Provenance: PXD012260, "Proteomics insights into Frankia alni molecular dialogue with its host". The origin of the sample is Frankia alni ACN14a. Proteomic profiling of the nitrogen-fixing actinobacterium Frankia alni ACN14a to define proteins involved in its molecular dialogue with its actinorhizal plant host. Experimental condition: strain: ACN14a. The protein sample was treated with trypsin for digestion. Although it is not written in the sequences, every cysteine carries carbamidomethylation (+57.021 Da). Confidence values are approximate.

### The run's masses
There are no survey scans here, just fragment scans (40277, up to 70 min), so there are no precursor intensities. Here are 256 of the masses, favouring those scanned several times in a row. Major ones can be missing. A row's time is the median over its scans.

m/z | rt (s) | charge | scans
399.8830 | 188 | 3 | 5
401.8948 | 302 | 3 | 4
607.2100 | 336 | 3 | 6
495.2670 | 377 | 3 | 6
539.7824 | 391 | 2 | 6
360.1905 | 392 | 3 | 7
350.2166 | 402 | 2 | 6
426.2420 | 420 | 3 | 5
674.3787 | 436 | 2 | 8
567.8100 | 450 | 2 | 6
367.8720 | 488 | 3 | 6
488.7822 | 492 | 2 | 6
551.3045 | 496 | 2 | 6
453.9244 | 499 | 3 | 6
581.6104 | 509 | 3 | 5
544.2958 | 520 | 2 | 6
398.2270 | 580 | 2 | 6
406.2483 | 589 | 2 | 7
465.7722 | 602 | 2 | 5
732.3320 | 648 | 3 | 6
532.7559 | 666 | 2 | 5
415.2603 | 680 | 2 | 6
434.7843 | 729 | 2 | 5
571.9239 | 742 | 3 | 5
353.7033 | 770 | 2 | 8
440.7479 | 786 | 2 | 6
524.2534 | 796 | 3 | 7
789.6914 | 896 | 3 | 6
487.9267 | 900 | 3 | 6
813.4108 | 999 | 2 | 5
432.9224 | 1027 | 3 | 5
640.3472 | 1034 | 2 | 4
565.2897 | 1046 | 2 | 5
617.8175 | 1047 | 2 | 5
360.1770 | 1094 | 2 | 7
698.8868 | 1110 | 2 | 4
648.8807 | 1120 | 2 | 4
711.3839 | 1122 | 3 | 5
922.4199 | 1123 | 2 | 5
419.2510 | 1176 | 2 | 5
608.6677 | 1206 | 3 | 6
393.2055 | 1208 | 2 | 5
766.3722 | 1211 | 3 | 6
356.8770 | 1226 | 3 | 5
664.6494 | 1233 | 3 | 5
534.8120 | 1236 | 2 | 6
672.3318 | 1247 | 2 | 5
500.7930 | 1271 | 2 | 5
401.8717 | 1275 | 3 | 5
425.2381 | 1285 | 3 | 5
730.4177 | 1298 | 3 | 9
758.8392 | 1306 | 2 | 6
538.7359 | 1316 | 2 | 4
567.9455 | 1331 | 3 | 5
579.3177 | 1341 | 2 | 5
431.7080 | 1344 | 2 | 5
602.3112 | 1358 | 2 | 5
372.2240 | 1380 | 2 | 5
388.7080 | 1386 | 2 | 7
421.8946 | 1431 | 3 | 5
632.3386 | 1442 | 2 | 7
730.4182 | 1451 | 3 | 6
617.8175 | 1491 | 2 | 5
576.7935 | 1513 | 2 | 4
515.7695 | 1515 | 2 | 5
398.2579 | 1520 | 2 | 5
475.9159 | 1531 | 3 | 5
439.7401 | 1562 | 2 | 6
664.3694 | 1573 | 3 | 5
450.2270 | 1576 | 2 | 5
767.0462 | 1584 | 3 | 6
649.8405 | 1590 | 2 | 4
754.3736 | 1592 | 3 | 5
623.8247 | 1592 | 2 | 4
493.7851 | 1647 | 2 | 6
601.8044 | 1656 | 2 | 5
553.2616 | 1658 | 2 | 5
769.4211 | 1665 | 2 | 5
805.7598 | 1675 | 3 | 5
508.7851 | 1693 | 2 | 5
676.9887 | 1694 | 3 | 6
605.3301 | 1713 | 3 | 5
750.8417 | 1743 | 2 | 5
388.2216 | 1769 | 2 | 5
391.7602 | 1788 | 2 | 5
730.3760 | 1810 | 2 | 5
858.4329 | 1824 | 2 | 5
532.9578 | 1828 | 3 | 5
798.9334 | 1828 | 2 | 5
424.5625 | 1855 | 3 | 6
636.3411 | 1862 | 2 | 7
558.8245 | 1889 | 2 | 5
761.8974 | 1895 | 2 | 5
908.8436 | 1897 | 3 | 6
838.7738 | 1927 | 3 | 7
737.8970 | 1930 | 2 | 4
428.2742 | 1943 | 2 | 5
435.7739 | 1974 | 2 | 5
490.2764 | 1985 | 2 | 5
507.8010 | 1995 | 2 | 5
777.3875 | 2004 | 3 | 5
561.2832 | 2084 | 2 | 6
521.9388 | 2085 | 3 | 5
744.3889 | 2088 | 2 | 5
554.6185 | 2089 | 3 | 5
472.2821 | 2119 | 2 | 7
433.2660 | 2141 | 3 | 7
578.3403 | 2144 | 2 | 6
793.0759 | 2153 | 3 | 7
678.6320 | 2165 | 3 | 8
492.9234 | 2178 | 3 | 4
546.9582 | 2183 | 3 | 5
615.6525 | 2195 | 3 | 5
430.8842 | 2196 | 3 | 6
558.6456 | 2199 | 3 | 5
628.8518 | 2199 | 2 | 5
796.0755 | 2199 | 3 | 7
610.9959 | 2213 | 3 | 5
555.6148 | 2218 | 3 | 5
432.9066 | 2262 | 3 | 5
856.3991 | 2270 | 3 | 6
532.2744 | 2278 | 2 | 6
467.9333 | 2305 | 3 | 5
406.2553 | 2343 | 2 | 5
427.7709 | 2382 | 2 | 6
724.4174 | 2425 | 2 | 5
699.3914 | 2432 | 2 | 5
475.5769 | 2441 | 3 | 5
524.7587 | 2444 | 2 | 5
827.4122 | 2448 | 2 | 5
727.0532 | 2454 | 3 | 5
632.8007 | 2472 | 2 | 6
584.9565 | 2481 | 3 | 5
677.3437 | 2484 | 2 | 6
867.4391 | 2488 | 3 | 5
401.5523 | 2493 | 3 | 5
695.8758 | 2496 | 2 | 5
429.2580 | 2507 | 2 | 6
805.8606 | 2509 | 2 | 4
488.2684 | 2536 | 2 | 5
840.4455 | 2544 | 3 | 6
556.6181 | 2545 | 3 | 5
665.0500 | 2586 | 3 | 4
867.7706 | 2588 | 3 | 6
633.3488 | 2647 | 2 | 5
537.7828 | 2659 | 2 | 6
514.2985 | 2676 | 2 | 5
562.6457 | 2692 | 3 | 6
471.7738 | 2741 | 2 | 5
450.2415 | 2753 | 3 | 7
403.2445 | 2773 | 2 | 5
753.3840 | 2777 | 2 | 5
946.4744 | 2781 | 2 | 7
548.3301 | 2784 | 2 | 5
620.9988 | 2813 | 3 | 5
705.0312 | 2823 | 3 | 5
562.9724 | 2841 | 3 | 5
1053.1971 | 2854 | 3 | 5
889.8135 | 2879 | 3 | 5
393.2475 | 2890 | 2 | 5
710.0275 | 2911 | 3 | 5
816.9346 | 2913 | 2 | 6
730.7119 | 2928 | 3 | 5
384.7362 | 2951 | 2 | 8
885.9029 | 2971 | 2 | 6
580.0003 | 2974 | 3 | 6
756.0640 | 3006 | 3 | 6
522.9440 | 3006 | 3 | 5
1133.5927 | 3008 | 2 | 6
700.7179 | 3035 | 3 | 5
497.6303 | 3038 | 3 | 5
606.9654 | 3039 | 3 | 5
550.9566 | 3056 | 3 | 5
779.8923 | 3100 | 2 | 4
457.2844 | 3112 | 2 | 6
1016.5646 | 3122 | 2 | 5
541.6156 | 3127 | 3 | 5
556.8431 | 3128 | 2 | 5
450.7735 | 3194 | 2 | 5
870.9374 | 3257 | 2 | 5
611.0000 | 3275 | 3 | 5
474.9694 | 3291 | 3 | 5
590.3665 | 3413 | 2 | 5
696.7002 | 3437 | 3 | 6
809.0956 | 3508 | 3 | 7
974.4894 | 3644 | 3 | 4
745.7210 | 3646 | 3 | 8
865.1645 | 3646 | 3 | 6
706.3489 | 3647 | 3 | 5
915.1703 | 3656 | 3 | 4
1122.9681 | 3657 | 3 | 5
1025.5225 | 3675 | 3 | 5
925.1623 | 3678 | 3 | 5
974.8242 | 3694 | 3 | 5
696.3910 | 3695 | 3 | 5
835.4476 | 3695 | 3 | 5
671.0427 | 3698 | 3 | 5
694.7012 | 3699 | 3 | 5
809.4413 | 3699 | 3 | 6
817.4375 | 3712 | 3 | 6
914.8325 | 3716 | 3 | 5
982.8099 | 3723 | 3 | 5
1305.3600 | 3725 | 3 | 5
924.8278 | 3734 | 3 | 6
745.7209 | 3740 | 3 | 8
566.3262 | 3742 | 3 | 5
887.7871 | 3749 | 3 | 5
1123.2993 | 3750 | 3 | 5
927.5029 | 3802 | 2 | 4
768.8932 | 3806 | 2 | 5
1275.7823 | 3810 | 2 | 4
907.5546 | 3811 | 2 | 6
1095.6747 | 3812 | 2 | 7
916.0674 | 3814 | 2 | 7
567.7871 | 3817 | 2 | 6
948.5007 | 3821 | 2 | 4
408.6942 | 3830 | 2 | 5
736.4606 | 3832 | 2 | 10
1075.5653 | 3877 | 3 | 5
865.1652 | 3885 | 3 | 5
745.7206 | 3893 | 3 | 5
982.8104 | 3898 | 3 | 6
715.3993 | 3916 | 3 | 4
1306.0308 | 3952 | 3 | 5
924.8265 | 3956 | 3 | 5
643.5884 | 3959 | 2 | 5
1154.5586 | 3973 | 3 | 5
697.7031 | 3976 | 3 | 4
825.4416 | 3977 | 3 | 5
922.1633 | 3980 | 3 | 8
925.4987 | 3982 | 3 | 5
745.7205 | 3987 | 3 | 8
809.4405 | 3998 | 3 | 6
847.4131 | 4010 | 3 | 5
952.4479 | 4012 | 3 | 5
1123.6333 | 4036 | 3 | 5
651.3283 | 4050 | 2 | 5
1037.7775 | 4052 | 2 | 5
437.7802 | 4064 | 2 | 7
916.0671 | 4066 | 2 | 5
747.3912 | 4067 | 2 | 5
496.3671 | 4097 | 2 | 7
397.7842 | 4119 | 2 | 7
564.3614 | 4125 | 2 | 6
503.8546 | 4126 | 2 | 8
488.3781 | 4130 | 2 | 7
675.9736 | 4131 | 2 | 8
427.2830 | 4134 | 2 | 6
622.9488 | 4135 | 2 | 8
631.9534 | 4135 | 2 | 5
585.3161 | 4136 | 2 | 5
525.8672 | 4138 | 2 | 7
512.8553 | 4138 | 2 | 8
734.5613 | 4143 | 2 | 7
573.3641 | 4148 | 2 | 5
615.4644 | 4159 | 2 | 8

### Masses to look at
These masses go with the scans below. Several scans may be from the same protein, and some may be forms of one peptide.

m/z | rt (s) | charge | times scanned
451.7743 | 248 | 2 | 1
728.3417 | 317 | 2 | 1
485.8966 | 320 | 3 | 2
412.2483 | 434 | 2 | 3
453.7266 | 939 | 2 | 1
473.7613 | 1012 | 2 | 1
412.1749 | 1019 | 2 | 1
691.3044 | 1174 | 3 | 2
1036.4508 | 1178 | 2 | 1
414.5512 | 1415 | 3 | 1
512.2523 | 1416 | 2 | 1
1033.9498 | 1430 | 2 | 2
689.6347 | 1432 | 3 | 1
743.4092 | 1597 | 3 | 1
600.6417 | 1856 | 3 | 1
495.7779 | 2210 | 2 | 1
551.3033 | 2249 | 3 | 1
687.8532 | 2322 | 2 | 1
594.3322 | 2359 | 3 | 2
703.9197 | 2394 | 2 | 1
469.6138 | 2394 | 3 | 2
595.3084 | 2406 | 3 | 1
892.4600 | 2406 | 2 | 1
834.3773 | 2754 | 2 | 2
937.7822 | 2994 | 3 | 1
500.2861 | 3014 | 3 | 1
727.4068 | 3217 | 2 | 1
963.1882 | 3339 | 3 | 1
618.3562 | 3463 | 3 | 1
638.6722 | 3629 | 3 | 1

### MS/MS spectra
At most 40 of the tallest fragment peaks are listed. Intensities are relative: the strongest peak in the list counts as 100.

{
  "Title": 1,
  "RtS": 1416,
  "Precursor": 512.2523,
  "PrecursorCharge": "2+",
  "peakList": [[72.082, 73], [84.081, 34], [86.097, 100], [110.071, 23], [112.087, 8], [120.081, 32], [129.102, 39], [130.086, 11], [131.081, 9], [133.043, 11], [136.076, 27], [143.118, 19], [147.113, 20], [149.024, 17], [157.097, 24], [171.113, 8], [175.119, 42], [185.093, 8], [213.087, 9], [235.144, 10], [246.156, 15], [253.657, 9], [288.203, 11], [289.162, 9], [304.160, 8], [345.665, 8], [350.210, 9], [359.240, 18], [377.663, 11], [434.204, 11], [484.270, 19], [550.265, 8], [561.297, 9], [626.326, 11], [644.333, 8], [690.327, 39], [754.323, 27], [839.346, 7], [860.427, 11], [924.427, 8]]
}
Putative IDs:
1) VGLGM[Oxidation]M[Oxidation]VER (confidence 99%)
From: Ribonuclease D (Partial match) (FRAAL2098, Q0RNY8)
Marked peaks:
- imm(V), 72.082
- imm(L/I), 86.097
- imm(R-NH3), 112.087
- a2, 129.102
- int. GL-CO, 143.118
- b2, 157.097
- int. GL, 171.113
- y1, 175.119
- y2, 304.160
- y6-CH4SO^2, 345.665
- y6^2, 377.663
- y7^2, 434.204
- y4, 550.265
- y6-CH4SO, 690.327
- y6, 754.323
- y8-CH4SO, 860.427
- y8, 924.427

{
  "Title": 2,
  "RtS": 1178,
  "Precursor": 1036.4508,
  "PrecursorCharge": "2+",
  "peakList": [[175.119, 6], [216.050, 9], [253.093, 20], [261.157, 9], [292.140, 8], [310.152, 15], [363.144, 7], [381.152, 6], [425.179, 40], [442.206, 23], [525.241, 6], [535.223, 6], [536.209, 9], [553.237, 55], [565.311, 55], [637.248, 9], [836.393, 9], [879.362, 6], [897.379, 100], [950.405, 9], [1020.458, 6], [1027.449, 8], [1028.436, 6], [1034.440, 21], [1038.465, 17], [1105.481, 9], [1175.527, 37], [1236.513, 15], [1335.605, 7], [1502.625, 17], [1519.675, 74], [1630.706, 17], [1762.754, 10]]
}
Putative IDs:
1) ATHDQPSVMAHPYTCDNK (confidence 99%)
From: High-affinity branched chain amino acid ABC transporter, amino acid-binding protein (FRAAL0792, Q0RSK1)
Marked peaks:
- int. HD, 253.093
- y2, 261.157
- b3-H2O, 292.140
- b3, 310.152
- int. HDQ, 381.152
- b4, 425.179
- a5, 525.241
- b5-H2O, 535.223
- y4, 536.209
- b5, 553.237
- b8, 836.393
- y7-H2O, 879.362
- y7, 897.379
- y16^2, 950.405
- b10-H2O, 1020.458
- parent-H2O^2, 1027.449
- y8, 1034.440
- b10, 1038.465
- y9, 1105.481
- b11, 1175.527
- y10, 1236.513
- y13-NH3, 1502.625
- y13, 1519.675
- y14-NH3, 1630.706
- y15, 1762.754

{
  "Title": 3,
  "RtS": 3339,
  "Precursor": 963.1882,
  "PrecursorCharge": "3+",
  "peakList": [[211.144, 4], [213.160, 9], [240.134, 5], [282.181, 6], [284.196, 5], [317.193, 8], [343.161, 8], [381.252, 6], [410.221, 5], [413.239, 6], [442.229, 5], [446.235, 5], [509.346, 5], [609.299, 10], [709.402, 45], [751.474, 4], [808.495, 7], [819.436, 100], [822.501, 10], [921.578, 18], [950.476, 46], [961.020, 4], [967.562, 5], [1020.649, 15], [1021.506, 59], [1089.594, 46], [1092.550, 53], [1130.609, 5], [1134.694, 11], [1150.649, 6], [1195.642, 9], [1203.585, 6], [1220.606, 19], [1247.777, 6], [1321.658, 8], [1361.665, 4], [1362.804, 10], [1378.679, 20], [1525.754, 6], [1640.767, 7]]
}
Putative IDs:
1) LVAEKPIAVVGGIDFGTQAAMPIYEAAR (confidence 99%)
From: High-affinity branched chain amino acid ABC transporter, amino acid-binding protein (FRAAL0792, Q0RSK1)
Marked peaks:
- int. PI, 211.144
- b2, 213.160
- int. PIA, 282.181
- b3, 284.196
- y3, 317.193
- int. GGID, 343.161
- int. PIAV, 381.252
- y7^2, 410.221
- b4, 413.239
- y4, 446.235
- y5, 609.299
- b7, 751.474
- y7, 819.436
- b8, 822.501
- b9, 921.578
- y8, 950.476
- b20-NH3^2, 961.020
- b10, 1020.649
- y9, 1021.506
- y10, 1092.550
- b12, 1134.694
- y11-NH3, 1203.585
- y11, 1220.606
- b13, 1247.777
- y12, 1321.658
- y13-NH3, 1361.665
- b14, 1362.804
- y13, 1378.679
- y14, 1525.754
- y15, 1640.767

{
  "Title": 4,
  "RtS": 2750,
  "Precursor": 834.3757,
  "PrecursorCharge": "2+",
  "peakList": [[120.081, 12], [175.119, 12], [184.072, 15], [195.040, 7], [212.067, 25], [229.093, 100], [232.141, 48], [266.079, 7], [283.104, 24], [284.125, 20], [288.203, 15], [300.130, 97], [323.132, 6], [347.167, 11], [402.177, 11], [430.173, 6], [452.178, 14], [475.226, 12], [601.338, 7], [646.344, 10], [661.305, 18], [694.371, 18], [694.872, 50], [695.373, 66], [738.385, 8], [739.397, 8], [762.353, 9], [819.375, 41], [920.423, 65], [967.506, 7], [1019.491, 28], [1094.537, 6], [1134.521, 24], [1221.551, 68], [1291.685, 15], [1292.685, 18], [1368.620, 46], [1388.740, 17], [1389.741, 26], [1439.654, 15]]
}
Putative IDs:
1) NNAFSDVTGTWQDGR (confidence 99%)
From: High-affinity branched chain amino acid ABC transporter, amino acid-binding protein (FRAAL0792, Q0RSK1)
Marked peaks:
- imm(F), 120.081
- y1, 175.119
- b2-NH3, 212.067
- b2, 229.093
- y2, 232.141
- b3-NH3, 283.104
- b3, 300.130
- y3, 347.167
- b4-NH3, 430.173
- y4, 475.226
- y5, 661.305
- y6, 762.353
- y7, 819.375
- y8, 920.423
- y9, 1019.491
- y10, 1134.521
- y11, 1221.551
- y12, 1368.620
- y13, 1439.654

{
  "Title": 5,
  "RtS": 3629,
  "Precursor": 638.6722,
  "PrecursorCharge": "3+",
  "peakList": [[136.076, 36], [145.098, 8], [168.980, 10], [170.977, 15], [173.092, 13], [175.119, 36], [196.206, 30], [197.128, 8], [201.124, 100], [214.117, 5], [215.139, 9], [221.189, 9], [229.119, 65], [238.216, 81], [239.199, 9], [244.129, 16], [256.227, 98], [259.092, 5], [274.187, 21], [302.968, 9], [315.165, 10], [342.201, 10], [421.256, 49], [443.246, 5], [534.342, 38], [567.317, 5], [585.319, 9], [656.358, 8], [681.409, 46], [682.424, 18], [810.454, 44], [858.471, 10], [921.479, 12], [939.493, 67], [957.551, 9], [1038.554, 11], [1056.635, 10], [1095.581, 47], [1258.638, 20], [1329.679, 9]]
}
Putative IDs:
1) DLLTAAAYGVEEFLFVR (confidence 99%)
From: Methylenetetrahydrofolate reductase (FRAAL3686, Q0RJI3)
Marked peaks:
- imm(Y), 136.076
- int. TA-CO, 145.098
- int. TA, 173.092
- y1, 175.119
- int. LT-H2O, 197.128
- a2, 201.124
- int. AAA, 214.117
- int. LT, 215.139
- b2, 229.119
- int. TAA, 244.129
- int. EE, 259.092
- y2, 274.187
- int. TAAA, 315.165
- b3, 342.201
- y3, 421.256
- b4, 443.246
- y4, 534.342
- b6-H2O, 567.317
- b6, 585.319
- b7, 656.358
- y5, 681.409
- y6, 810.454
- y7-H2O, 921.479
- y7, 939.493
- y8, 1038.554
- y9, 1095.581
- y10, 1258.638
- y11, 1329.679

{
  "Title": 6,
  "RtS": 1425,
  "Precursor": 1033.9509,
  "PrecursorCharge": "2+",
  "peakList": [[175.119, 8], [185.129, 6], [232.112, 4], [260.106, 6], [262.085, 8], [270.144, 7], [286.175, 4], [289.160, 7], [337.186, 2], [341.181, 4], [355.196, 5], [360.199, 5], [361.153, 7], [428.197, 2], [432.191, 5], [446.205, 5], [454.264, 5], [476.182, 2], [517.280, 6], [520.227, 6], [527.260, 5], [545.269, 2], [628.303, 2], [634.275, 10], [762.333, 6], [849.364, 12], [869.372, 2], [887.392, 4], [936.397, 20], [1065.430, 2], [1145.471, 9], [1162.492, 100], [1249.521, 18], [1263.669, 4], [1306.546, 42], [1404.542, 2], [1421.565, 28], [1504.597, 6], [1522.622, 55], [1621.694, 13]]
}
Putative IDs:
1) LATCVTDGSPESSQNCANR (confidence 99%)
From: High-affinity branched chain amino acid ABC transporter, amino acid-binding protein (FRAAL0792, Q0RSK1)
Marked peaks:
- y1, 175.119
- b2, 185.129
- int. CV-CO, 232.112
- int. CV, 260.106
- int. TC, 262.085
- b3, 286.175
- y2, 289.160
- y3, 360.199
- int. TCV, 361.153
- b4-H2O, 428.197
- int. ATCV, 432.191
- b4, 446.205
- int. CVTD, 476.182
- a5, 517.280
- y4, 520.227
- b5-H2O, 527.260
- b5, 545.269
- b6-H2O, 628.303
- y5, 634.275
- y6, 762.333
- y7, 849.364
- b9-H2O, 887.392
- y8, 936.397
- y9, 1065.430
- y10-NH3, 1145.471
- y10, 1162.492
- y11, 1249.521
- y12, 1306.546
- y13-NH3, 1404.542
- y13, 1421.565
- y14-H2O, 1504.597
- y14, 1522.622
- y15, 1621.694

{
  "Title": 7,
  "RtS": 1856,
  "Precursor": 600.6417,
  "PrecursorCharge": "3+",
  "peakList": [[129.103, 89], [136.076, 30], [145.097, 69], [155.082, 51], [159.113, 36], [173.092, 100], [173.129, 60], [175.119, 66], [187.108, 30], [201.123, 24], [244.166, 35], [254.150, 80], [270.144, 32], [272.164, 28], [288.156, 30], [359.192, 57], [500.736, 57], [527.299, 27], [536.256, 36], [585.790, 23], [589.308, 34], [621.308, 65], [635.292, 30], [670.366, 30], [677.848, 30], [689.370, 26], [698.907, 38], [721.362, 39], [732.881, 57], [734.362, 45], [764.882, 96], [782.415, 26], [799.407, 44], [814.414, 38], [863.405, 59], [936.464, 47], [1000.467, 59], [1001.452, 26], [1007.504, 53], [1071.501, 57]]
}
Putative IDs:
1) ATVSSIAVAHEVQAM[Oxidation]GGR (confidence 99%)
From: Methylenetetrahydrofolate reductase (FRAAL3686, Q0RJI3)
Marked peaks:
- a2, 145.097
- b2-H2O, 155.082
- int. VS-CO, 159.113
- b2, 173.092
- int. TV-CO, 173.129
- y1, 175.119
- int. VS, 187.108
- int. TV, 201.123
- a3, 244.166
- b3-H2O, 254.150
- int. TVS-H2O, 270.144
- b3, 272.164
- int. TVS, 288.156
- b4, 359.192
- y9^2, 500.736
- y10^2, 536.256
- y11^2, 585.790
- y12-CH4SO^2, 589.308
- y12^2, 621.308
- y6, 635.292
- y7-CH4SO, 670.366
- y13^2, 677.848
- y14-CH4SO^2, 689.370
- y14^2, 721.362
- y15-CH4SO^2, 732.881
- y7, 734.362
- y15^2, 764.882
- y16-CH4SO^2, 782.415
- y8-CH4SO, 799.407
- y16^2, 814.414
- y8, 863.405
- y9-CH4SO, 936.464
- y9, 1000.467
- y10-CH4SO, 1007.504
- y10, 1071.501

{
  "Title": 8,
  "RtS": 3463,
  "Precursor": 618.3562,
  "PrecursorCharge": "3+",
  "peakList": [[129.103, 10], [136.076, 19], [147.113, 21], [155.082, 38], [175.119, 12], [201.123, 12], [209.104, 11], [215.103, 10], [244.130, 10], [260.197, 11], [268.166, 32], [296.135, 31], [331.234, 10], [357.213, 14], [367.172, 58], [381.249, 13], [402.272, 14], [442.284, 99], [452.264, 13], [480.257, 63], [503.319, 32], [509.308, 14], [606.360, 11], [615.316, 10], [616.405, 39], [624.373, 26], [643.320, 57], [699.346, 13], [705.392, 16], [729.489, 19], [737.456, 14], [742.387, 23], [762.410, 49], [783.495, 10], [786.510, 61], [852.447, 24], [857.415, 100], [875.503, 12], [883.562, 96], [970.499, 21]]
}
Putative IDs:
1) SAHALYVDLPGLLTAAIK (confidence 99%)
From: High-affinity branched chain amino acid ABC transporter, amino acid-binding protein (FRAAL0792, Q0RSK1)
Marked peaks:
- y1-H2O, 129.103
- imm(Y), 136.076
- y1, 147.113
- int. PG, 155.082
- int. AH, 209.104
- int. VD, 215.103
- int. TAA, 244.130
- y2, 260.197
- int. LPG, 268.166
- b3, 296.135
- y3, 331.234
- int. LTAA, 357.213
- b4, 367.172
- int. LPGL, 381.249
- y4, 402.272
- y9^2, 442.284
- a5, 452.264
- b5, 480.257
- y5, 503.319
- y6, 616.405
- b6, 643.320
- y7, 729.489
- b7, 742.387
- y8, 786.510
- b8, 857.415
- y9, 883.562
- b9, 970.499

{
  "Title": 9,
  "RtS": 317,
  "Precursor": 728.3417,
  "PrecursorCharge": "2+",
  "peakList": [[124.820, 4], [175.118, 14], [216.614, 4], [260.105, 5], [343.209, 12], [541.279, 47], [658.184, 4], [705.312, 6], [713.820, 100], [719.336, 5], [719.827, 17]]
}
Putative IDs:
1) MQDSTAGHERPAR (confidence 90%)
From: Methylenetetrahydrofolate reductase (FRAAL3686, Q0RJI3)
Marked peaks:
- y1, 175.118
- b2, 260.105
- y3, 343.209
- y10^2, 541.279
- parent-H2O^2, 719.336
- parent-NH3^2, 719.827

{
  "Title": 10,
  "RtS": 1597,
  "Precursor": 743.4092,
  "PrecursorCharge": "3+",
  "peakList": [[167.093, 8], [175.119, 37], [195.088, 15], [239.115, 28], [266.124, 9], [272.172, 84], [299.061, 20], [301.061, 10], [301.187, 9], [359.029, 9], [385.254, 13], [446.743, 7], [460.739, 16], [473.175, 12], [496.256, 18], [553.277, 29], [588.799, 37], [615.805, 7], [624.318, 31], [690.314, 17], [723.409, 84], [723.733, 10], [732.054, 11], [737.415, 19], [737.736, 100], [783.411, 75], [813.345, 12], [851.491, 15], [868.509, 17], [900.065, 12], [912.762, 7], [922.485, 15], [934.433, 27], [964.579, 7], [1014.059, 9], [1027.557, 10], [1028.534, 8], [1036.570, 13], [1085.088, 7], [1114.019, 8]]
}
Putative IDs:
1) RAAQAAVDHANAALGGVGGRPLR (confidence 90%)
From: High-affinity branched chain amino acid ABC transporter, amino acid-binding protein (FRAAL0792, Q0RSK1)
Marked peaks:
- y1, 175.119
- y3, 385.254
- b9^2, 460.739
- b10^2, 496.256
- b11^2, 553.277
- b12^2, 588.799
- b13-NH3^2, 615.805
- b13^2, 624.318
- y15^2, 723.409
- parent-H2O^3, 737.415
- parent-NH3^3, 737.736
- b8, 783.411
- y9-NH3, 851.491
- y9, 868.509
- b20^2, 922.485
- y10-NH3, 964.579
- b22^2, 1027.557
- y22^2, 1036.570

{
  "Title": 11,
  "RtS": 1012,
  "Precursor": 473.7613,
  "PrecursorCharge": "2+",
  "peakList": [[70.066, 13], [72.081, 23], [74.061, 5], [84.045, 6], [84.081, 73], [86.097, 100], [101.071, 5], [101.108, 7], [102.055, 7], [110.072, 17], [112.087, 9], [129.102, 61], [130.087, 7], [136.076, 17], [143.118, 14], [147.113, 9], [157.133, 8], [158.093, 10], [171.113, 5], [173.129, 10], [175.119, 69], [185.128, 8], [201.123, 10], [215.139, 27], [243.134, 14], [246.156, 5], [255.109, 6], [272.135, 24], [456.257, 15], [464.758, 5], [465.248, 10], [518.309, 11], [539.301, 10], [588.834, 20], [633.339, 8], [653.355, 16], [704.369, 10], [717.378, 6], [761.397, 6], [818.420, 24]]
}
Putative IDs:
1) KGQDMLVR (confidence 99%)
From: Glycosyl transferase (FRAAL5099, Q0RFK4)
Marked peaks:
- imm(V), 72.081
- imm(Q-NH3), 84.045
- imm(K-NH3), 84.081
- imm(L/I), 86.097
- imm(Q), 101.071
- a1, 101.108
- imm(R-NH3), 112.087
- y1-NH3, 158.093
- y1, 175.119
- parent-H2O^2, 464.758
- parent-NH3^2, 465.248
- y4, 518.309
- y5, 633.339
- y6, 761.397
- y7, 818.420

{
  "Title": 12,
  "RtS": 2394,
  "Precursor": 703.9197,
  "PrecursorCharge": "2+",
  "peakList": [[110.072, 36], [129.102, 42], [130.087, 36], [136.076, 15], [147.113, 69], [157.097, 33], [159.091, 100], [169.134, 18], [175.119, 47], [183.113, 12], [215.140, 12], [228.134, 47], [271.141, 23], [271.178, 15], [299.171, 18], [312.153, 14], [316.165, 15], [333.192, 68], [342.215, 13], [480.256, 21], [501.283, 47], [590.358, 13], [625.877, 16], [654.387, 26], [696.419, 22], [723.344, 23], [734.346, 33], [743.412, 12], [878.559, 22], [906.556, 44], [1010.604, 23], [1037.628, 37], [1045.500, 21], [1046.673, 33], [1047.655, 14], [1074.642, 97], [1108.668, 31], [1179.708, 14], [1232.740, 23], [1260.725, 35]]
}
Putative IDs:
1) VGAAAGLRPLPAWK (confidence 99%)
From: Methylenetetrahydrofolate reductase (FRAAL3686, Q0RJI3)
Marked peaks:
- a2, 129.102
- y1-NH3, 130.087
- y1, 147.113
- b2, 157.097
- imm(W), 159.091
- b3, 228.134
- int. GAAA, 271.141
- a4, 271.178
- b4, 299.171
- y2-NH3, 316.165
- y2, 333.192
- y4, 501.283
- y11^2, 590.358
- y12^2, 625.877
- y13^2, 654.387
- b8, 696.419
- a10, 878.559
- b10, 906.556
- y9, 1037.628
- b12, 1074.642
- y10, 1108.668
- y11, 1179.708
- b13, 1260.725

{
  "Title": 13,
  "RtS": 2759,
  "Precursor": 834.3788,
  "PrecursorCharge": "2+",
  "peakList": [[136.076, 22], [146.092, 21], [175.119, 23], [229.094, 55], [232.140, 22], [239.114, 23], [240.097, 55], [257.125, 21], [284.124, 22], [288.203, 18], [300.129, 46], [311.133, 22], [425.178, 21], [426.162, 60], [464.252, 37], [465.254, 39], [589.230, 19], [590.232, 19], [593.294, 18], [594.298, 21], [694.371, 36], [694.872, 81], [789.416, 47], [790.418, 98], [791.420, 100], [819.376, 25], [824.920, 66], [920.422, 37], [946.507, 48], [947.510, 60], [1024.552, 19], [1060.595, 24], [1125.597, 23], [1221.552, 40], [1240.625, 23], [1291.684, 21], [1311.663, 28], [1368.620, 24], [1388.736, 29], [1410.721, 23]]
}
The same precursor as scan 4 and at about the same time. Shared peaks include scan 4's b2, b3, y1, y2, y7, y8, y11 and y12.
Putative IDs:
1) NNAFSDVTGTWQDGR (confidence 90%)
From: High-affinity branched chain amino acid ABC transporter, amino acid-binding protein (FRAAL0792, Q0RSK1)
Marked peaks:
- y1, 175.119
- b2, 229.094
- y2, 232.140
- b3, 300.129
- y7, 819.376
- y8, 920.422
- y11, 1221.552
- y12, 1368.620

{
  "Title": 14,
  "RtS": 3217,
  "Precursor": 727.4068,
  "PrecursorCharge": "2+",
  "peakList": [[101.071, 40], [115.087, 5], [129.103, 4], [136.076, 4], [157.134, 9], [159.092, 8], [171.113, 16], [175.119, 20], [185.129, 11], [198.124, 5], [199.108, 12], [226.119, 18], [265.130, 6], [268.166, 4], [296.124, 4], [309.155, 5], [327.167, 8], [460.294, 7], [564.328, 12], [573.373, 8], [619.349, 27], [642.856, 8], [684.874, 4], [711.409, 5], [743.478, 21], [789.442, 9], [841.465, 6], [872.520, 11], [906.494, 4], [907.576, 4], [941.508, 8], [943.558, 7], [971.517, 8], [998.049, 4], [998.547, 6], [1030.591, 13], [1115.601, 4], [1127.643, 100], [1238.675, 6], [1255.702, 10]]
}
Putative IDs:
1) TPQPSAEGLLTALR (confidence 99%)
From: High-affinity branched chain amino acid ABC transporter, amino acid-binding protein (FRAAL0792, Q0RSK1)
Marked peaks:
- imm(Q), 101.071
- int. AL-CO, 157.134
- a2, 171.113
- y1, 175.119
- int. AL, 185.129
- int. PQ-CO, 198.124
- b2, 199.108
- int. PQ, 226.119
- b3-H2O, 309.155
- b3, 327.167
- y11^2, 564.328
- y5, 573.373
- y12-H2O^2, 619.349
- y7, 743.478
- y8, 872.520
- y9, 943.558
- y10, 1030.591
- y11, 1127.643
- y12-NH3, 1238.675
- y12, 1255.702

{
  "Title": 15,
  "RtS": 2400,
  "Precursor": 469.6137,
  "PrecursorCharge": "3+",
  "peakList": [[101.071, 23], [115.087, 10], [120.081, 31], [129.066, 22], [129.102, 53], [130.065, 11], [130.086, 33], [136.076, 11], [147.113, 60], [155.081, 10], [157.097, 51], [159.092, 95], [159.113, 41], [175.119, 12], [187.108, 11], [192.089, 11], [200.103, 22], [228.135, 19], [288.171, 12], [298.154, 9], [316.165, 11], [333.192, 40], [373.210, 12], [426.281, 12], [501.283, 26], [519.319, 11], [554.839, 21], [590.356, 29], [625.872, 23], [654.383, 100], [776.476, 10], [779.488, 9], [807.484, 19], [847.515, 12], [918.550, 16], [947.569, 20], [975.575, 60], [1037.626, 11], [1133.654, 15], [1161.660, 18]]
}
Same neutral mass as scan 12, at another charge and at about the same time. Shared peaks include scan 12's b3, y1, y2, y4, y9, y11^2, y12^2 and y13^2.
Putative IDs:
1) VGAAAGLRPLPAWK (confidence 99%)
From: Methylenetetrahydrofolate reductase (FRAAL3686, Q0RJI3)
Marked peaks:
- int. GA-CO, 101.071
- int. GA, 129.066
- a2, 129.102
- y1-NH3, 130.086
- y1, 147.113
- b2, 157.097
- imm(W), 159.092
- int. GAA, 200.103
- b3, 228.135
- y2-NH3, 316.165
- y2, 333.192
- y4, 501.283
- y9^2, 519.319
- y10^2, 554.839
- y11^2, 590.356
- y12^2, 625.872
- y13^2, 654.383
- y9, 1037.626

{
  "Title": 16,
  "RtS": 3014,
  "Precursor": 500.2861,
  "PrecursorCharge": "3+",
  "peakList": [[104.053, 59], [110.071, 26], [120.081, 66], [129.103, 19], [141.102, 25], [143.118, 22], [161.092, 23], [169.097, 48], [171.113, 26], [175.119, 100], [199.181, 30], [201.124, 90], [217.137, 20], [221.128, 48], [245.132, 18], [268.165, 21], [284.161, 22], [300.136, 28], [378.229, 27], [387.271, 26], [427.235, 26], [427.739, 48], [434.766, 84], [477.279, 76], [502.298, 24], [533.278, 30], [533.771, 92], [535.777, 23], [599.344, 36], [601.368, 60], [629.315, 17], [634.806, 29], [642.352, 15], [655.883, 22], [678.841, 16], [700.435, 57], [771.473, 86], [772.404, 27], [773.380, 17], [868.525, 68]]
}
Putative IDs:
1) TSLMLPTPDVLRR (confidence 90%)
From: Glycosyl transferase (FRAAL5099, Q0RFK4)
Marked peaks:
- imm(M), 104.053
- a2, 161.092
- y1, 175.119
- b3-H2O, 284.161
- y6^2, 378.229
- y8^2, 477.279
- y10^2, 599.344
- y11^2, 655.883
Further peaks fit a co-eluting peptide: MPAVVDLVR/2 at m/z 500.29, with b3 300.136, y3 387.271, y4 502.298, y5 601.368, y6 700.435, y7 771.473, y8 868.525

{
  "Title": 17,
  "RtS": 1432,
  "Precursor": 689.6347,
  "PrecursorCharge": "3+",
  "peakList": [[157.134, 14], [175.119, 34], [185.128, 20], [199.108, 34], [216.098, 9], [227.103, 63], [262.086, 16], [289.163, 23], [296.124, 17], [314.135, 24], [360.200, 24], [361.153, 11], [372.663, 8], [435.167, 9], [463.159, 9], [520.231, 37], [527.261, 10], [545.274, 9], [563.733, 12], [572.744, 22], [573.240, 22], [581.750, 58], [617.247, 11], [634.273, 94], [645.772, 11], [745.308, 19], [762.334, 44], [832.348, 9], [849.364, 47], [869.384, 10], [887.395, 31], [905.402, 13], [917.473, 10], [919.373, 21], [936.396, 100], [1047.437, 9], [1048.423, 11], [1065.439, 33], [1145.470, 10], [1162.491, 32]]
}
The same neutral mass as scan 6, at another charge and at about the same time. Recurring here: that scan's y3, y4, y5, y6, y7, y8, y9 and y10.
Putative IDs:
1) LATCVTDGSPESSQNCANR (confidence 99%)
From: High-affinity branched chain amino acid ABC transporter, amino acid-binding protein (FRAAL0792, Q0RSK1)
Marked peaks:
- a2, 157.134
- y1, 175.119
- b2, 185.128
- int. PE-CO, 199.108
- int. SQ, 216.098
- int. PE, 227.103
- int. TC, 262.086
- y2, 289.163
- int. SPE-H2O, 296.124
- int. SPE, 314.135
- y3, 360.200
- int. TCV, 361.153
- y4, 520.231
- b5-H2O, 527.261
- b5, 545.274
- y10-H2O^2, 572.744
- y10-NH3^2, 573.240
- y10^2, 581.750
- y5-NH3, 617.247
- y5, 634.273
- y6-NH3, 745.308
- y6, 762.334
- y7, 849.364
- b9-H2O, 887.395
- b9, 905.402
- y8-NH3, 919.373
- y8, 936.396
- y9-H2O, 1047.437
- y9, 1065.439
- y10-NH3, 1145.470
- y10, 1162.491

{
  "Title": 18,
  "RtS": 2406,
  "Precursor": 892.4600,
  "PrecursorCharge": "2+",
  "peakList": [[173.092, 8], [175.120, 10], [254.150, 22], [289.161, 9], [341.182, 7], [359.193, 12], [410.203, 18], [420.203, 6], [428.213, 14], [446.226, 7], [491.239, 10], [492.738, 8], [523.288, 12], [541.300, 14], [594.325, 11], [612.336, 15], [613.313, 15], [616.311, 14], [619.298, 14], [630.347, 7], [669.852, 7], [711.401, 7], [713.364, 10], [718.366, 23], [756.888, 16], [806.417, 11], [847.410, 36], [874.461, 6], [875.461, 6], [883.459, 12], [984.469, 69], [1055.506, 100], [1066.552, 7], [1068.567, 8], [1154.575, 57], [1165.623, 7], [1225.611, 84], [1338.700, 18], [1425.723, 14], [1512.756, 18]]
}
Against scan 7, this peptide measures about 16.00 Da lighter. Recurring here: that scan's b2, b4 and y1. Shifted by that mass, divided by the ion's charge: scan 7's y6 to 619.298, y7 to 718.366, y8 to 847.410, y9 to 984.469, y9^2 to 492.738.
Putative IDs:
1) ATVSSIAVAHEVQAMGGR (confidence 99%)
From: Methylenetetrahydrofolate reductase (FRAAL3686, Q0RJI3)
Marked peaks:
- b2, 173.092
- y1, 175.120
- b3-H2O, 254.150
- y3, 289.161
- b4-H2O, 341.182
- b4, 359.193
- y4, 420.203
- b5-H2O, 428.213
- b5, 446.226
- y5, 491.239
- y9^2, 492.738
- b6-H2O, 541.300
- b7-H2O, 612.336
- y12^2, 613.313
- y6, 619.298
- b7, 630.347
- y13^2, 669.852
- b8-H2O, 711.401
- y14^2, 713.364
- y7, 718.366
- y15^2, 756.888
- y16^2, 806.417
- y8, 847.410
- parent-H2O^2, 883.459
- y9, 984.469
- y10, 1055.506
- b11, 1066.552
- y11, 1154.575
- b12, 1165.623
- y12, 1225.611
- y13, 1338.700
- y14, 1425.723
- y15, 1512.756

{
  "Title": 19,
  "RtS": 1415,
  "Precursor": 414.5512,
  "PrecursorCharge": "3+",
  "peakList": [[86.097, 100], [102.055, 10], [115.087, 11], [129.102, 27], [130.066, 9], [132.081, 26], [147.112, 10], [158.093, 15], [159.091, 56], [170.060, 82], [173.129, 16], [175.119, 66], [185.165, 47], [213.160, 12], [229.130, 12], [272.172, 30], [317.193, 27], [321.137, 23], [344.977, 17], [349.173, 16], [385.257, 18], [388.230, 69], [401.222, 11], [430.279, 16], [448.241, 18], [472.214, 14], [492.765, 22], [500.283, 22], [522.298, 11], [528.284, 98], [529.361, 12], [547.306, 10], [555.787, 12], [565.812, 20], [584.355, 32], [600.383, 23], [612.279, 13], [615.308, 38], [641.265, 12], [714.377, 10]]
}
Putative IDs:
1) WAERDPVAAAR (confidence 99%)
From: Ribonuclease D (Partial match) (FRAAL2098, Q0RNY8)
Marked peaks:
- imm(E), 102.055
- y1-NH3, 158.093
- imm(W), 159.091
- y1, 175.119
- y2-NH3, 229.130
- y3, 317.193
- b5-NH3^2, 321.137
- y4, 388.230
- int. AERD, 472.214
- y9^2, 492.765
- y10^2, 528.284
- y6, 584.355
- b5-NH3, 641.265

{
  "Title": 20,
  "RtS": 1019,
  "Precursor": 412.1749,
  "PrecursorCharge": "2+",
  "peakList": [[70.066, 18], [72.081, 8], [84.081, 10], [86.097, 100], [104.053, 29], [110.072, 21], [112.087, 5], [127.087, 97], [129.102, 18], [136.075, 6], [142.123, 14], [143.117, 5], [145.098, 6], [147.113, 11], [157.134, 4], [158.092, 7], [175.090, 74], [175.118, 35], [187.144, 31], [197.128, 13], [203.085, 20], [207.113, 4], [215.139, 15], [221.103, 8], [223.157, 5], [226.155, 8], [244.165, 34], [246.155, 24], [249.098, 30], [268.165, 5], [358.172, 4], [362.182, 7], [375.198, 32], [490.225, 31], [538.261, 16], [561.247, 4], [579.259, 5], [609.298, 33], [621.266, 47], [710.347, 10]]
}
Putative IDs:
1) AMMDEAR (confidence 99%)
From: Methylenetetrahydrofolate reductase (FRAAL3686, Q0RJI3)
Marked peaks:
- imm(M), 104.053
- imm(R-NH3), 112.087
- y1-NH3, 158.092
- a2, 175.090
- y1, 175.118
- b2, 203.085
- y2, 246.155
- y3-NH3, 358.172
- y3, 375.198
- y4, 490.225
- y5, 621.266

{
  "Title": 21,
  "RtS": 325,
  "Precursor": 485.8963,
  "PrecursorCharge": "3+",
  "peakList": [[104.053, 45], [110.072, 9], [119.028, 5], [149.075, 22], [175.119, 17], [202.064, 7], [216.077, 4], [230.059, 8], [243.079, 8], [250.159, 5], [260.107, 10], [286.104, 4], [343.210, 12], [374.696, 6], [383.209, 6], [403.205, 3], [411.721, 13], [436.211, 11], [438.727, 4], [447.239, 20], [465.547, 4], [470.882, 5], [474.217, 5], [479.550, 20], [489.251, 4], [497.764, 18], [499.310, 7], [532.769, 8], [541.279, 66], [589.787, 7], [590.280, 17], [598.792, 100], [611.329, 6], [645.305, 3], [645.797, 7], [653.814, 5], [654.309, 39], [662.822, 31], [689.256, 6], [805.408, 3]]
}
Same neutral mass as scan 9, in a different charge state and at about the same time. The peaks in common include that scan's b2, y1, y3 and y10^2.
Putative IDs:
1) MQDSTAGHERPAR (confidence 99%)
From: Methylenetetrahydrofolate reductase (FRAAL3686, Q0RJI3)
Marked peaks:
- imm(M), 104.053
- imm(H), 110.072
- y1, 175.119
- b2-NH3, 243.079
- y4^2, 250.159
- b2, 260.107
- y3, 343.210
- y6-NH3^2, 374.696
- y6^2, 383.209
- y7-NH3^2, 403.205
- y7^2, 411.721
- y8-NH3^2, 438.727
- y8^2, 447.239
- y9-NH3^2, 489.251
- y9^2, 497.764
- y4, 499.310
- y10-NH3^2, 532.769
- y10^2, 541.279
- y11-H2O^2, 589.787
- y11-NH3^2, 590.280
- y11^2, 598.792
- y5-NH3, 611.329
- y12-H2O^2, 653.814
- y12-NH3^2, 654.309
- y12^2, 662.822
- y7-NH3, 805.408

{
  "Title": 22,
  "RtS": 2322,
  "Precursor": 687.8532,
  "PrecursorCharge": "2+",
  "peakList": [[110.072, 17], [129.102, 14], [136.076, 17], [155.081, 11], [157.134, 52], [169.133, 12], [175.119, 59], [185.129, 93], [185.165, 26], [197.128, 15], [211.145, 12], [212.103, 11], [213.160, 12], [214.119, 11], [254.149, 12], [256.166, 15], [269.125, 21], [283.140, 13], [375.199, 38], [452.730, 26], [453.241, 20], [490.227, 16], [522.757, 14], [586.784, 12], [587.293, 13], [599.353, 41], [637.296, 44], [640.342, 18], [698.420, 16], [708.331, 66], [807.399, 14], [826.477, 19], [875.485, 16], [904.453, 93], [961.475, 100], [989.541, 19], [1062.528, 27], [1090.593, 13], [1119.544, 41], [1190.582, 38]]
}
Putative IDs:
1) LAAGTGPVAFDAER (confidence 99%)
From: Ribonuclease D (Partial match) (FRAAL2098, Q0RNY8)
Marked peaks:
- int. GP, 155.081
- a2, 157.134
- int. PV-CO, 169.133
- y1, 175.119
- b2, 185.129
- int. PV, 197.128
- int. GPV, 254.149
- b3, 256.166
- y3, 375.199
- y8^2, 452.730
- y4, 490.227
- y10-H2O^2, 522.757
- y12-H2O^2, 586.784
- y5, 637.296
- y6, 708.331
- y7, 807.399
- y8, 904.453
- y9, 961.475
- y10, 1062.528
- y11, 1119.544
- y12, 1190.582
Further peaks fit a co-eluting peptide: VGGATYQVPVEVR/2 at m/z 687.87, with b3 214.119, y5 599.353, y6 698.420, y7 826.477, y8 989.541, y9 1090.593

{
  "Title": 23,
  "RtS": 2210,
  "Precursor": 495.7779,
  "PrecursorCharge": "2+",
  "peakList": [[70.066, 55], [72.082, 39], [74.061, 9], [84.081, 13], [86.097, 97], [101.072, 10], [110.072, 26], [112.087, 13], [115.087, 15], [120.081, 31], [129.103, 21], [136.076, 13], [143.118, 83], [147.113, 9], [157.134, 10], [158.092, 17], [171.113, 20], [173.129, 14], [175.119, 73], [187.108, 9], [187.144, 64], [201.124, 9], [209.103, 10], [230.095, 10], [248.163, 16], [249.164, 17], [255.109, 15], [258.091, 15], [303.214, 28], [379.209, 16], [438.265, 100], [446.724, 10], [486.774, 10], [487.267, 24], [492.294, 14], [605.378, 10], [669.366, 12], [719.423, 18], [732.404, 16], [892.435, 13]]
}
Putative IDs:
1) DRNLLGFR (confidence 99%)
From: Methylenetetrahydrofolate reductase (FRAAL3686, Q0RJI3)
Marked peaks:
- imm(L/I), 86.097
- imm(R-NH3), 112.087
- imm(F), 120.081
- int. LG-CO, 143.118
- y1-NH3, 158.092
- int. LG, 171.113
- y1, 175.119
- b2-NH3, 255.109
- y3, 379.209
- y7^2, 438.265
- parent-H2O^2, 486.774
- parent-NH3^2, 487.267
- y4, 492.294
- y5, 605.378
- b6, 669.366
- y6, 719.423

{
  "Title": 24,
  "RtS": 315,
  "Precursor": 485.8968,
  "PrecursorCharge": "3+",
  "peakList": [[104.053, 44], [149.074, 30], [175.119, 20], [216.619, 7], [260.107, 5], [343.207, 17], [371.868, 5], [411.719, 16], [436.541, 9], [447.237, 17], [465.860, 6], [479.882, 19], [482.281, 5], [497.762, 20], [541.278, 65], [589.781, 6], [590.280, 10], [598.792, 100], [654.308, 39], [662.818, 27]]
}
The same neutral mass as scan 9, at another charge and at about the same time. The peaks in common include scan 9's b2, y1, y3 and y10^2.
Putative IDs:
1) MQDSTAGHERPAR (confidence 99%)
From: Methylenetetrahydrofolate reductase (FRAAL3686, Q0RJI3)
Marked peaks:
- imm(M), 104.053
- y1, 175.119
- b2, 260.107
- y3, 343.207
- y7^2, 411.719
- y8^2, 447.237
- y4-NH3, 482.281
- y9^2, 497.762
- y10^2, 541.278
- y11-H2O^2, 589.781
- y11-NH3^2, 590.280
- y11^2, 598.792
- y12-NH3^2, 654.308
- y12^2, 662.818

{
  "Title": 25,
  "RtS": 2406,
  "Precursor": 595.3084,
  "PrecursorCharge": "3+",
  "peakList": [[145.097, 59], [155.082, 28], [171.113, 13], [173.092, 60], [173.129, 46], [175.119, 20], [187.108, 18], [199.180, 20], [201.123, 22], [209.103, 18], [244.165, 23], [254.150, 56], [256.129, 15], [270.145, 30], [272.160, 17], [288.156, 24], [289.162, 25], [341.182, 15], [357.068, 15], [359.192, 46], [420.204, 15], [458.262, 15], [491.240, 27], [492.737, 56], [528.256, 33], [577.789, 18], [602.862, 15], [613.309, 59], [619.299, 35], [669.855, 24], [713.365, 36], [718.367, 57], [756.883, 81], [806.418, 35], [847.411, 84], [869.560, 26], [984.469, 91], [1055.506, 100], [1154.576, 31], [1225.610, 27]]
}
Same neutral mass as scan 18, at another charge and at about the same time. Recurring here: scan 18's y10, y11, y12, y12^2, y13^2, y14^2, y15^2 and y16^2.
Putative IDs:
1) ATVSSIAVAHEVQAMGGR (confidence 99%)
From: Methylenetetrahydrofolate reductase (FRAAL3686, Q0RJI3)
Marked peaks:
- a2, 145.097
- b2-H2O, 155.082
- int. AV, 171.113
- b2, 173.092
- int. TV-CO, 173.129
- y1, 175.119
- int. VS, 187.108
- int. TV, 201.123
- int. AH, 209.103
- a3, 244.165
- b3-H2O, 254.150
- int. TVS-H2O, 270.145
- b3, 272.160
- int. TVS, 288.156
- y3, 289.162
- b4-H2O, 341.182
- b4, 359.192
- y4, 420.204
- y5, 491.240
- y9^2, 492.737
- y10^2, 528.256
- y11^2, 577.789
- y12^2, 613.309
- y6, 619.299
- y13^2, 669.855
- y14^2, 713.365
- y7, 718.367
- y15^2, 756.883
- y16^2, 806.418
- y8, 847.411
- y9, 984.469
- y10, 1055.506
- y11, 1154.576
- y12, 1225.610

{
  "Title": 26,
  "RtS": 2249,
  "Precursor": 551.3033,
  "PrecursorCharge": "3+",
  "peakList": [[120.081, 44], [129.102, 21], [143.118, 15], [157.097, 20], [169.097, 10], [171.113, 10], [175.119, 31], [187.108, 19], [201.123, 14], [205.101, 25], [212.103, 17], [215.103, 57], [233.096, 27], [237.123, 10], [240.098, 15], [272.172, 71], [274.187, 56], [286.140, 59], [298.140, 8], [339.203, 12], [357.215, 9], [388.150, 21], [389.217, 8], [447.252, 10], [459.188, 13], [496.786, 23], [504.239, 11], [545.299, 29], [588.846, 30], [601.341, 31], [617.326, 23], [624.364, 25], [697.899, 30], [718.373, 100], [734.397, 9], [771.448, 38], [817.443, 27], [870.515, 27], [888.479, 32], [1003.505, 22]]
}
Putative IDs:
1) QEFAAIVAAPPREPR (confidence 99%)
From: Ribonuclease D (Partial match) (FRAAL2098, Q0RNY8)
Marked peaks:
- imm(F), 120.081
- y1, 175.119
- b2-H2O, 240.098
- y2, 272.172
- int. VAAP, 339.203
- b3-NH3, 388.150
- y8^2, 447.252
- b4-NH3, 459.188
- y9^2, 496.786
- parent-H2O^3, 545.299
- y11^2, 588.846
- y12^2, 624.364
- y13^2, 697.899
- y6-NH3, 734.397
Further peaks fit a co-eluting peptide: VDAVTLDDVR/2 at m/z 551.79, with b2 215.103, y2 274.187, b3 286.140, y3 389.217, y4 504.239, y5 617.326, y6 718.373, y7 817.443, y8 888.479, y9 1003.505

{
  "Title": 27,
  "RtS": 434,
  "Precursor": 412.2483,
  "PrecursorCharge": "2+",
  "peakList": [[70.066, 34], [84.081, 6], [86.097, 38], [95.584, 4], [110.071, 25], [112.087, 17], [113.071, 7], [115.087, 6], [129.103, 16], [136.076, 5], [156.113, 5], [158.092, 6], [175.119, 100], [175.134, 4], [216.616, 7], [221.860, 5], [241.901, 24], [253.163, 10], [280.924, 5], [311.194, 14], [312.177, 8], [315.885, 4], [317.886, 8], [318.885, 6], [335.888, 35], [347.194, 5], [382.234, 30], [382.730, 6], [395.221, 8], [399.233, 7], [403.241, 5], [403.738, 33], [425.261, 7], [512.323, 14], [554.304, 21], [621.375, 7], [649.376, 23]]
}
Putative IDs: no peptide assigned

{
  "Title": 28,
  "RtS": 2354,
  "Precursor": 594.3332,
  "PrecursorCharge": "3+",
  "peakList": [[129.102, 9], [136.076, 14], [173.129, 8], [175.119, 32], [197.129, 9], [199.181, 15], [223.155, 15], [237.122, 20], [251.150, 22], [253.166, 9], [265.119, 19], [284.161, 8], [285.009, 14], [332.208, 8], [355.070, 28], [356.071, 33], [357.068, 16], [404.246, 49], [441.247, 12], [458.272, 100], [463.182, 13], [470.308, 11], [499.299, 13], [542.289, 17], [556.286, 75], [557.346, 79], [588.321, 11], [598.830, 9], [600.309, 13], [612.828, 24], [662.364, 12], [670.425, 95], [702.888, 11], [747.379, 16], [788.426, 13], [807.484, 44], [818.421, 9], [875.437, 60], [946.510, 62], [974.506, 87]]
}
Putative IDs:
1) LRDSGAFAGVHLVPVSR (confidence 99%)
From: Methylenetetrahydrofolate reductase (FRAAL3686, Q0RJI3)
Marked peaks:
- y1, 175.119
- int. VP, 197.129
- int. HL-CO, 223.155
- int. HL, 251.150
- b2-NH3, 253.166
- int. PVS, 284.161
- y7^2, 404.246
- y4-NH3, 441.247
- y4, 458.272
- b11^2, 556.286
- y5, 557.346
- b6, 600.309
- b12^2, 612.828
- b13^2, 662.364
- y6, 670.425
- b7, 747.379
- y7, 807.484
- b8, 818.421
- b9, 875.437
- a10, 946.510
- b10, 974.506

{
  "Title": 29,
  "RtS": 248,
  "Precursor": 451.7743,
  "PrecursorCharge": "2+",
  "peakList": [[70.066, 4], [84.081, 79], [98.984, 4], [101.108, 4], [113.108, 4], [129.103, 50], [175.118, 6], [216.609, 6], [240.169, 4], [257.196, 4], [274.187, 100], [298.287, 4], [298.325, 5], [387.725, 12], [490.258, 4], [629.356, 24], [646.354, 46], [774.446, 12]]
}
Putative IDs:
1) KKGVTDVR (confidence 99%)
From: High-affinity branched chain amino acid ABC transporter, amino acid-binding protein (FRAAL0792, Q0RSK1)
Marked peaks:
- imm(K-NH3), 84.081
- a1, 101.108
- y1, 175.118
- b2-NH3, 240.169
- b2, 257.196
- y2, 274.187
- y7^2, 387.725
- y4, 490.258
- b6, 629.356
- y6, 646.354
- y7, 774.446

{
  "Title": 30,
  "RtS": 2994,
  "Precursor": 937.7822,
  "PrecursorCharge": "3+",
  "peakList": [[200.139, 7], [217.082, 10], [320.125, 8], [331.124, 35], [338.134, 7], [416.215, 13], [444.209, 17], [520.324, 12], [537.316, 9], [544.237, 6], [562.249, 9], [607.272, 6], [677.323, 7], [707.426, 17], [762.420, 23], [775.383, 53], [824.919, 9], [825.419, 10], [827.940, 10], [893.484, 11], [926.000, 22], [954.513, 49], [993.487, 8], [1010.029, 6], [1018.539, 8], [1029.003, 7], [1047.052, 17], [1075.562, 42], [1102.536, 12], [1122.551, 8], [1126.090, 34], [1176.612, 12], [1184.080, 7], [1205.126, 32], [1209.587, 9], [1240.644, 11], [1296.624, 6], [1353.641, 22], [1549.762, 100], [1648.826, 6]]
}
Putative IDs:
1) TDNLYFASSYVPVGSSGGDADAVAYRK picked at isotope +1 (confidence 99%)
From: High-affinity branched chain amino acid ABC transporter, amino acid-binding protein (FRAAL0792, Q0RSK1)
Marked peaks:
- b2, 217.082
- int. SSY-H2O, 320.125
- b3, 331.124
- int. SSY, 338.134
- a4, 416.215
- b4, 444.209
- y4, 537.316
- b5, 607.272
- y14^2, 677.323
- y6, 707.426
- y16^2, 775.383
- y17^2, 824.919
- y17^2 isotope, 825.419
- y8, 893.484
- y20^2, 993.487
- y21^2, 1029.003
- y22^2, 1102.536
- y11, 1122.551
- y23^2, 1184.080
- y12, 1209.587
- y13, 1296.624
- y14, 1353.641
- y16, 1549.762
- y17, 1648.826

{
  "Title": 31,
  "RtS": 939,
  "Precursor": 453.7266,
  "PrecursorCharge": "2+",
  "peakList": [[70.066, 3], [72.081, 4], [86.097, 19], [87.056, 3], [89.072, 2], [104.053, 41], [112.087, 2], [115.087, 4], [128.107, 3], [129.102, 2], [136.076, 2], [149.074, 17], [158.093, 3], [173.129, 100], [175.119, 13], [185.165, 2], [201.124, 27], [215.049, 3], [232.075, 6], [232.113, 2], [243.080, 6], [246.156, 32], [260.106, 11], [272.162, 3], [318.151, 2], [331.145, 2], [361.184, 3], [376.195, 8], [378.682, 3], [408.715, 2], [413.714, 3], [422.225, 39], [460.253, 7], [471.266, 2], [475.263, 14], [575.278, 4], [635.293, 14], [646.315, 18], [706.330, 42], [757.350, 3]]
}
Putative IDs:
1) SIACVNSR (confidence 99%)
From: Methylenetetrahydrofolate reductase (FRAAL3686, Q0RJI3)
Marked peaks:
- imm(V), 72.081
- imm(L/I), 86.097
- imm(N), 87.056
- imm(R-NH3), 112.087
- y1-NH3, 158.093
- a2, 173.129
- y1, 175.119
- b2, 201.124
- int. AC, 232.075
- b3, 272.162
- y5^2, 318.151
- y3, 376.195
- y4, 475.263
- y5, 635.293
- y6, 706.330
Further peaks fit a co-eluting peptide: MQADVDAR/2 at m/z 453.21, with y2 246.156, b2 260.106, b3 331.145, y3 361.184, y4 460.253, y5 575.278, y6 646.315

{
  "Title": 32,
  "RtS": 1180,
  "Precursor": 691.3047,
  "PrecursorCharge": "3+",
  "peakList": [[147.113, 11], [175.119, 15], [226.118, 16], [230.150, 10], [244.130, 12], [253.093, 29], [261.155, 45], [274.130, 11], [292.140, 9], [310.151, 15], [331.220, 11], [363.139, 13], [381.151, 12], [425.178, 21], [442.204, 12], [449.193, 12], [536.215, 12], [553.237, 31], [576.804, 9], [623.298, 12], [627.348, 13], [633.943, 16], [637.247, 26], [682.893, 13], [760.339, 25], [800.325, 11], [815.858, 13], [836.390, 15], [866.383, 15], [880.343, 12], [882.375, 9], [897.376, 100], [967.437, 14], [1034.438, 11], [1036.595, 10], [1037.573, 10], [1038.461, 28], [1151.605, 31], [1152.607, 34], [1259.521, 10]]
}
The same neutral mass as scan 2, at another charge and at about the same time. Shared peaks include scan 2's b4, b5, b8, b10, y2, y4, y7 and y8.
Putative IDs:
1) ATHDQPSVMAHPYTCDNK (confidence 99%)
From: High-affinity branched chain amino acid ABC transporter, amino acid-binding protein (FRAAL0792, Q0RSK1)
Marked peaks:
- y1, 147.113
- int. QP, 226.118
- y2-NH3, 244.130
- int. HD, 253.093
- y2, 261.155
- b3-H2O, 292.140
- b3, 310.151
- int. HDQ, 381.151
- b4, 425.178
- y7^2, 449.193
- y4, 536.215
- b5, 553.237
- int. PSVMAH, 623.298
- y16^3, 633.943
- y13^2, 760.339
- y6, 800.325
- y14-NH3^2, 815.858
- b8, 836.390
- y7-NH3, 880.343
- y7, 897.376
- b9, 967.437
- y8, 1034.438
- b10, 1038.461

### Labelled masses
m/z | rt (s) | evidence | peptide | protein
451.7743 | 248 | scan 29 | KKGVTDVR | High-affinity branched chain amino acid ABC transporter, amino acid-binding protein (Q0RSK1)
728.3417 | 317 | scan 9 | MQDSTAGHERPAR | Methylenetetrahydrofolate reductase (Q0RJI3)
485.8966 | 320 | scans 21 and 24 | MQDSTAGHERPAR | Methylenetetrahydrofolate reductase (Q0RJI3)
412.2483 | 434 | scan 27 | unlabelled | -
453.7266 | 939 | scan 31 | SIACVNSR | Methylenetetrahydrofolate reductase (Q0RJI3)
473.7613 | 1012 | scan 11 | KGQDMLVR | Glycosyl transferase (Q0RFK4)
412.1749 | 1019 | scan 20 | AMMDEAR | Methylenetetrahydrofolate reductase (Q0RJI3)
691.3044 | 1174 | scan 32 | ATHDQPSVMAHPYTCDNK | High-affinity branched chain amino acid ABC transporter, amino acid-binding protein (Q0RSK1)
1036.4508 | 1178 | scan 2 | ATHDQPSVMAHPYTCDNK | High-affinity branched chain amino acid ABC transporter, amino acid-binding protein (Q0RSK1)
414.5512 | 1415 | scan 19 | WAERDPVAAAR | Ribonuclease D (Partial match) (Q0RNY8)
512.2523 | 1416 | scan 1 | VGLGM[Oxidation]M[Oxidation]VER | Ribonuclease D (Partial match) (Q0RNY8)
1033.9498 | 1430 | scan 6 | LATCVTDGSPESSQNCANR | High-affinity branched chain amino acid ABC transporter, amino acid-binding protein (Q0RSK1)
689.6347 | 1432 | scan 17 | LATCVTDGSPESSQNCANR | High-affinity branched chain amino acid ABC transporter, amino acid-binding protein (Q0RSK1)
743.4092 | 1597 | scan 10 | RAAQAAVDHANAALGGVGGRPLR | High-affinity branched chain amino acid ABC transporter, amino acid-binding protein (Q0RSK1)
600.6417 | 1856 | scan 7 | ATVSSIAVAHEVQAM[Oxidation]GGR | Methylenetetrahydrofolate reductase (Q0RJI3)
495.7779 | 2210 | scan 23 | DRNLLGFR | Methylenetetrahydrofolate reductase (Q0RJI3)
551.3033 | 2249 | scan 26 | QEFAAIVAAPPREPR | Ribonuclease D (Partial match) (Q0RNY8)
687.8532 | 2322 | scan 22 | LAAGTGPVAFDAER | Ribonuclease D (Partial match) (Q0RNY8)
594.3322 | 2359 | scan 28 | LRDSGAFAGVHLVPVSR | Methylenetetrahydrofolate reductase (Q0RJI3)
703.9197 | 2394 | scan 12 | VGAAAGLRPLPAWK | Methylenetetrahydrofolate reductase (Q0RJI3)
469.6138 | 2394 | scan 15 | VGAAAGLRPLPAWK | Methylenetetrahydrofolate reductase (Q0RJI3)
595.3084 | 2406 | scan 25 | ATVSSIAVAHEVQAMGGR | Methylenetetrahydrofolate reductase (Q0RJI3)
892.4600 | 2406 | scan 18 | ATVSSIAVAHEVQAMGGR | Methylenetetrahydrofolate reductase (Q0RJI3)
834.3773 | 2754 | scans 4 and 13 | NNAFSDVTGTWQDGR | High-affinity branched chain amino acid ABC transporter, amino acid-binding protein (Q0RSK1)
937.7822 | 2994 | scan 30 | TDNLYFASSYVPVGSSGGDADAVAYRK picked at isotope +1 | High-affinity branched chain amino acid ABC transporter, amino acid-binding protein (Q0RSK1)
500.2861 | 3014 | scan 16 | TSLMLPTPDVLRR | Glycosyl transferase (Q0RFK4)
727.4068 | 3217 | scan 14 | TPQPSAEGLLTALR | High-affinity branched chain amino acid ABC transporter, amino acid-binding protein (Q0RSK1)
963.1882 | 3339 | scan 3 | LVAEKPIAVVGGIDFGTQAAMPIYEAAR | High-affinity branched chain amino acid ABC transporter, amino acid-binding protein (Q0RSK1)
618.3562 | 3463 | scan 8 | SAHALYVDLPGLLTAAIK | High-affinity branched chain amino acid ABC transporter, amino acid-binding protein (Q0RSK1)
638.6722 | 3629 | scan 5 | DLLTAAAYGVEEFLFVR | Methylenetetrahydrofolate reductase (Q0RJI3)

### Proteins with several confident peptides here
- Scans 1, 19, 22 and 26: 4 peptides of Ribonuclease D (Partial match) (FRAAL2098, Q0RNY8). These scans cover residues 58-71, 153-161, 218-232 and 345-355 of its 545 residues.
- Scans 2, 3, 4, 6, 8, 10, 13, 14, 17, 29, 30 and 32: 9 peptides of High-affinity branched chain amino acid ABC transporter, amino acid-binding protein (FRAAL0792, Q0RSK1). These scans cover residues 21-90, 135-152, 160-167, 237-263, 291-322 and 342-356 of its 363 residues.
- Scans 5, 7, 9, 12, 15, 18, 20, 21, 23, 24, 25, 28 and 31: 8 peptides of Methylenetetrahydrofolate reductase (FRAAL3686, Q0RJI3). These scans cover residues 17-29, 72-105, 107-123, 140-146, 162-175 and 256-272 of its 284 residues.
- Scans 11 and 16: 2 peptides of Glycosyl transferase (FRAAL5099, Q0RFK4). These scans cover residues 65-77 and 209-216 of its 384 residues.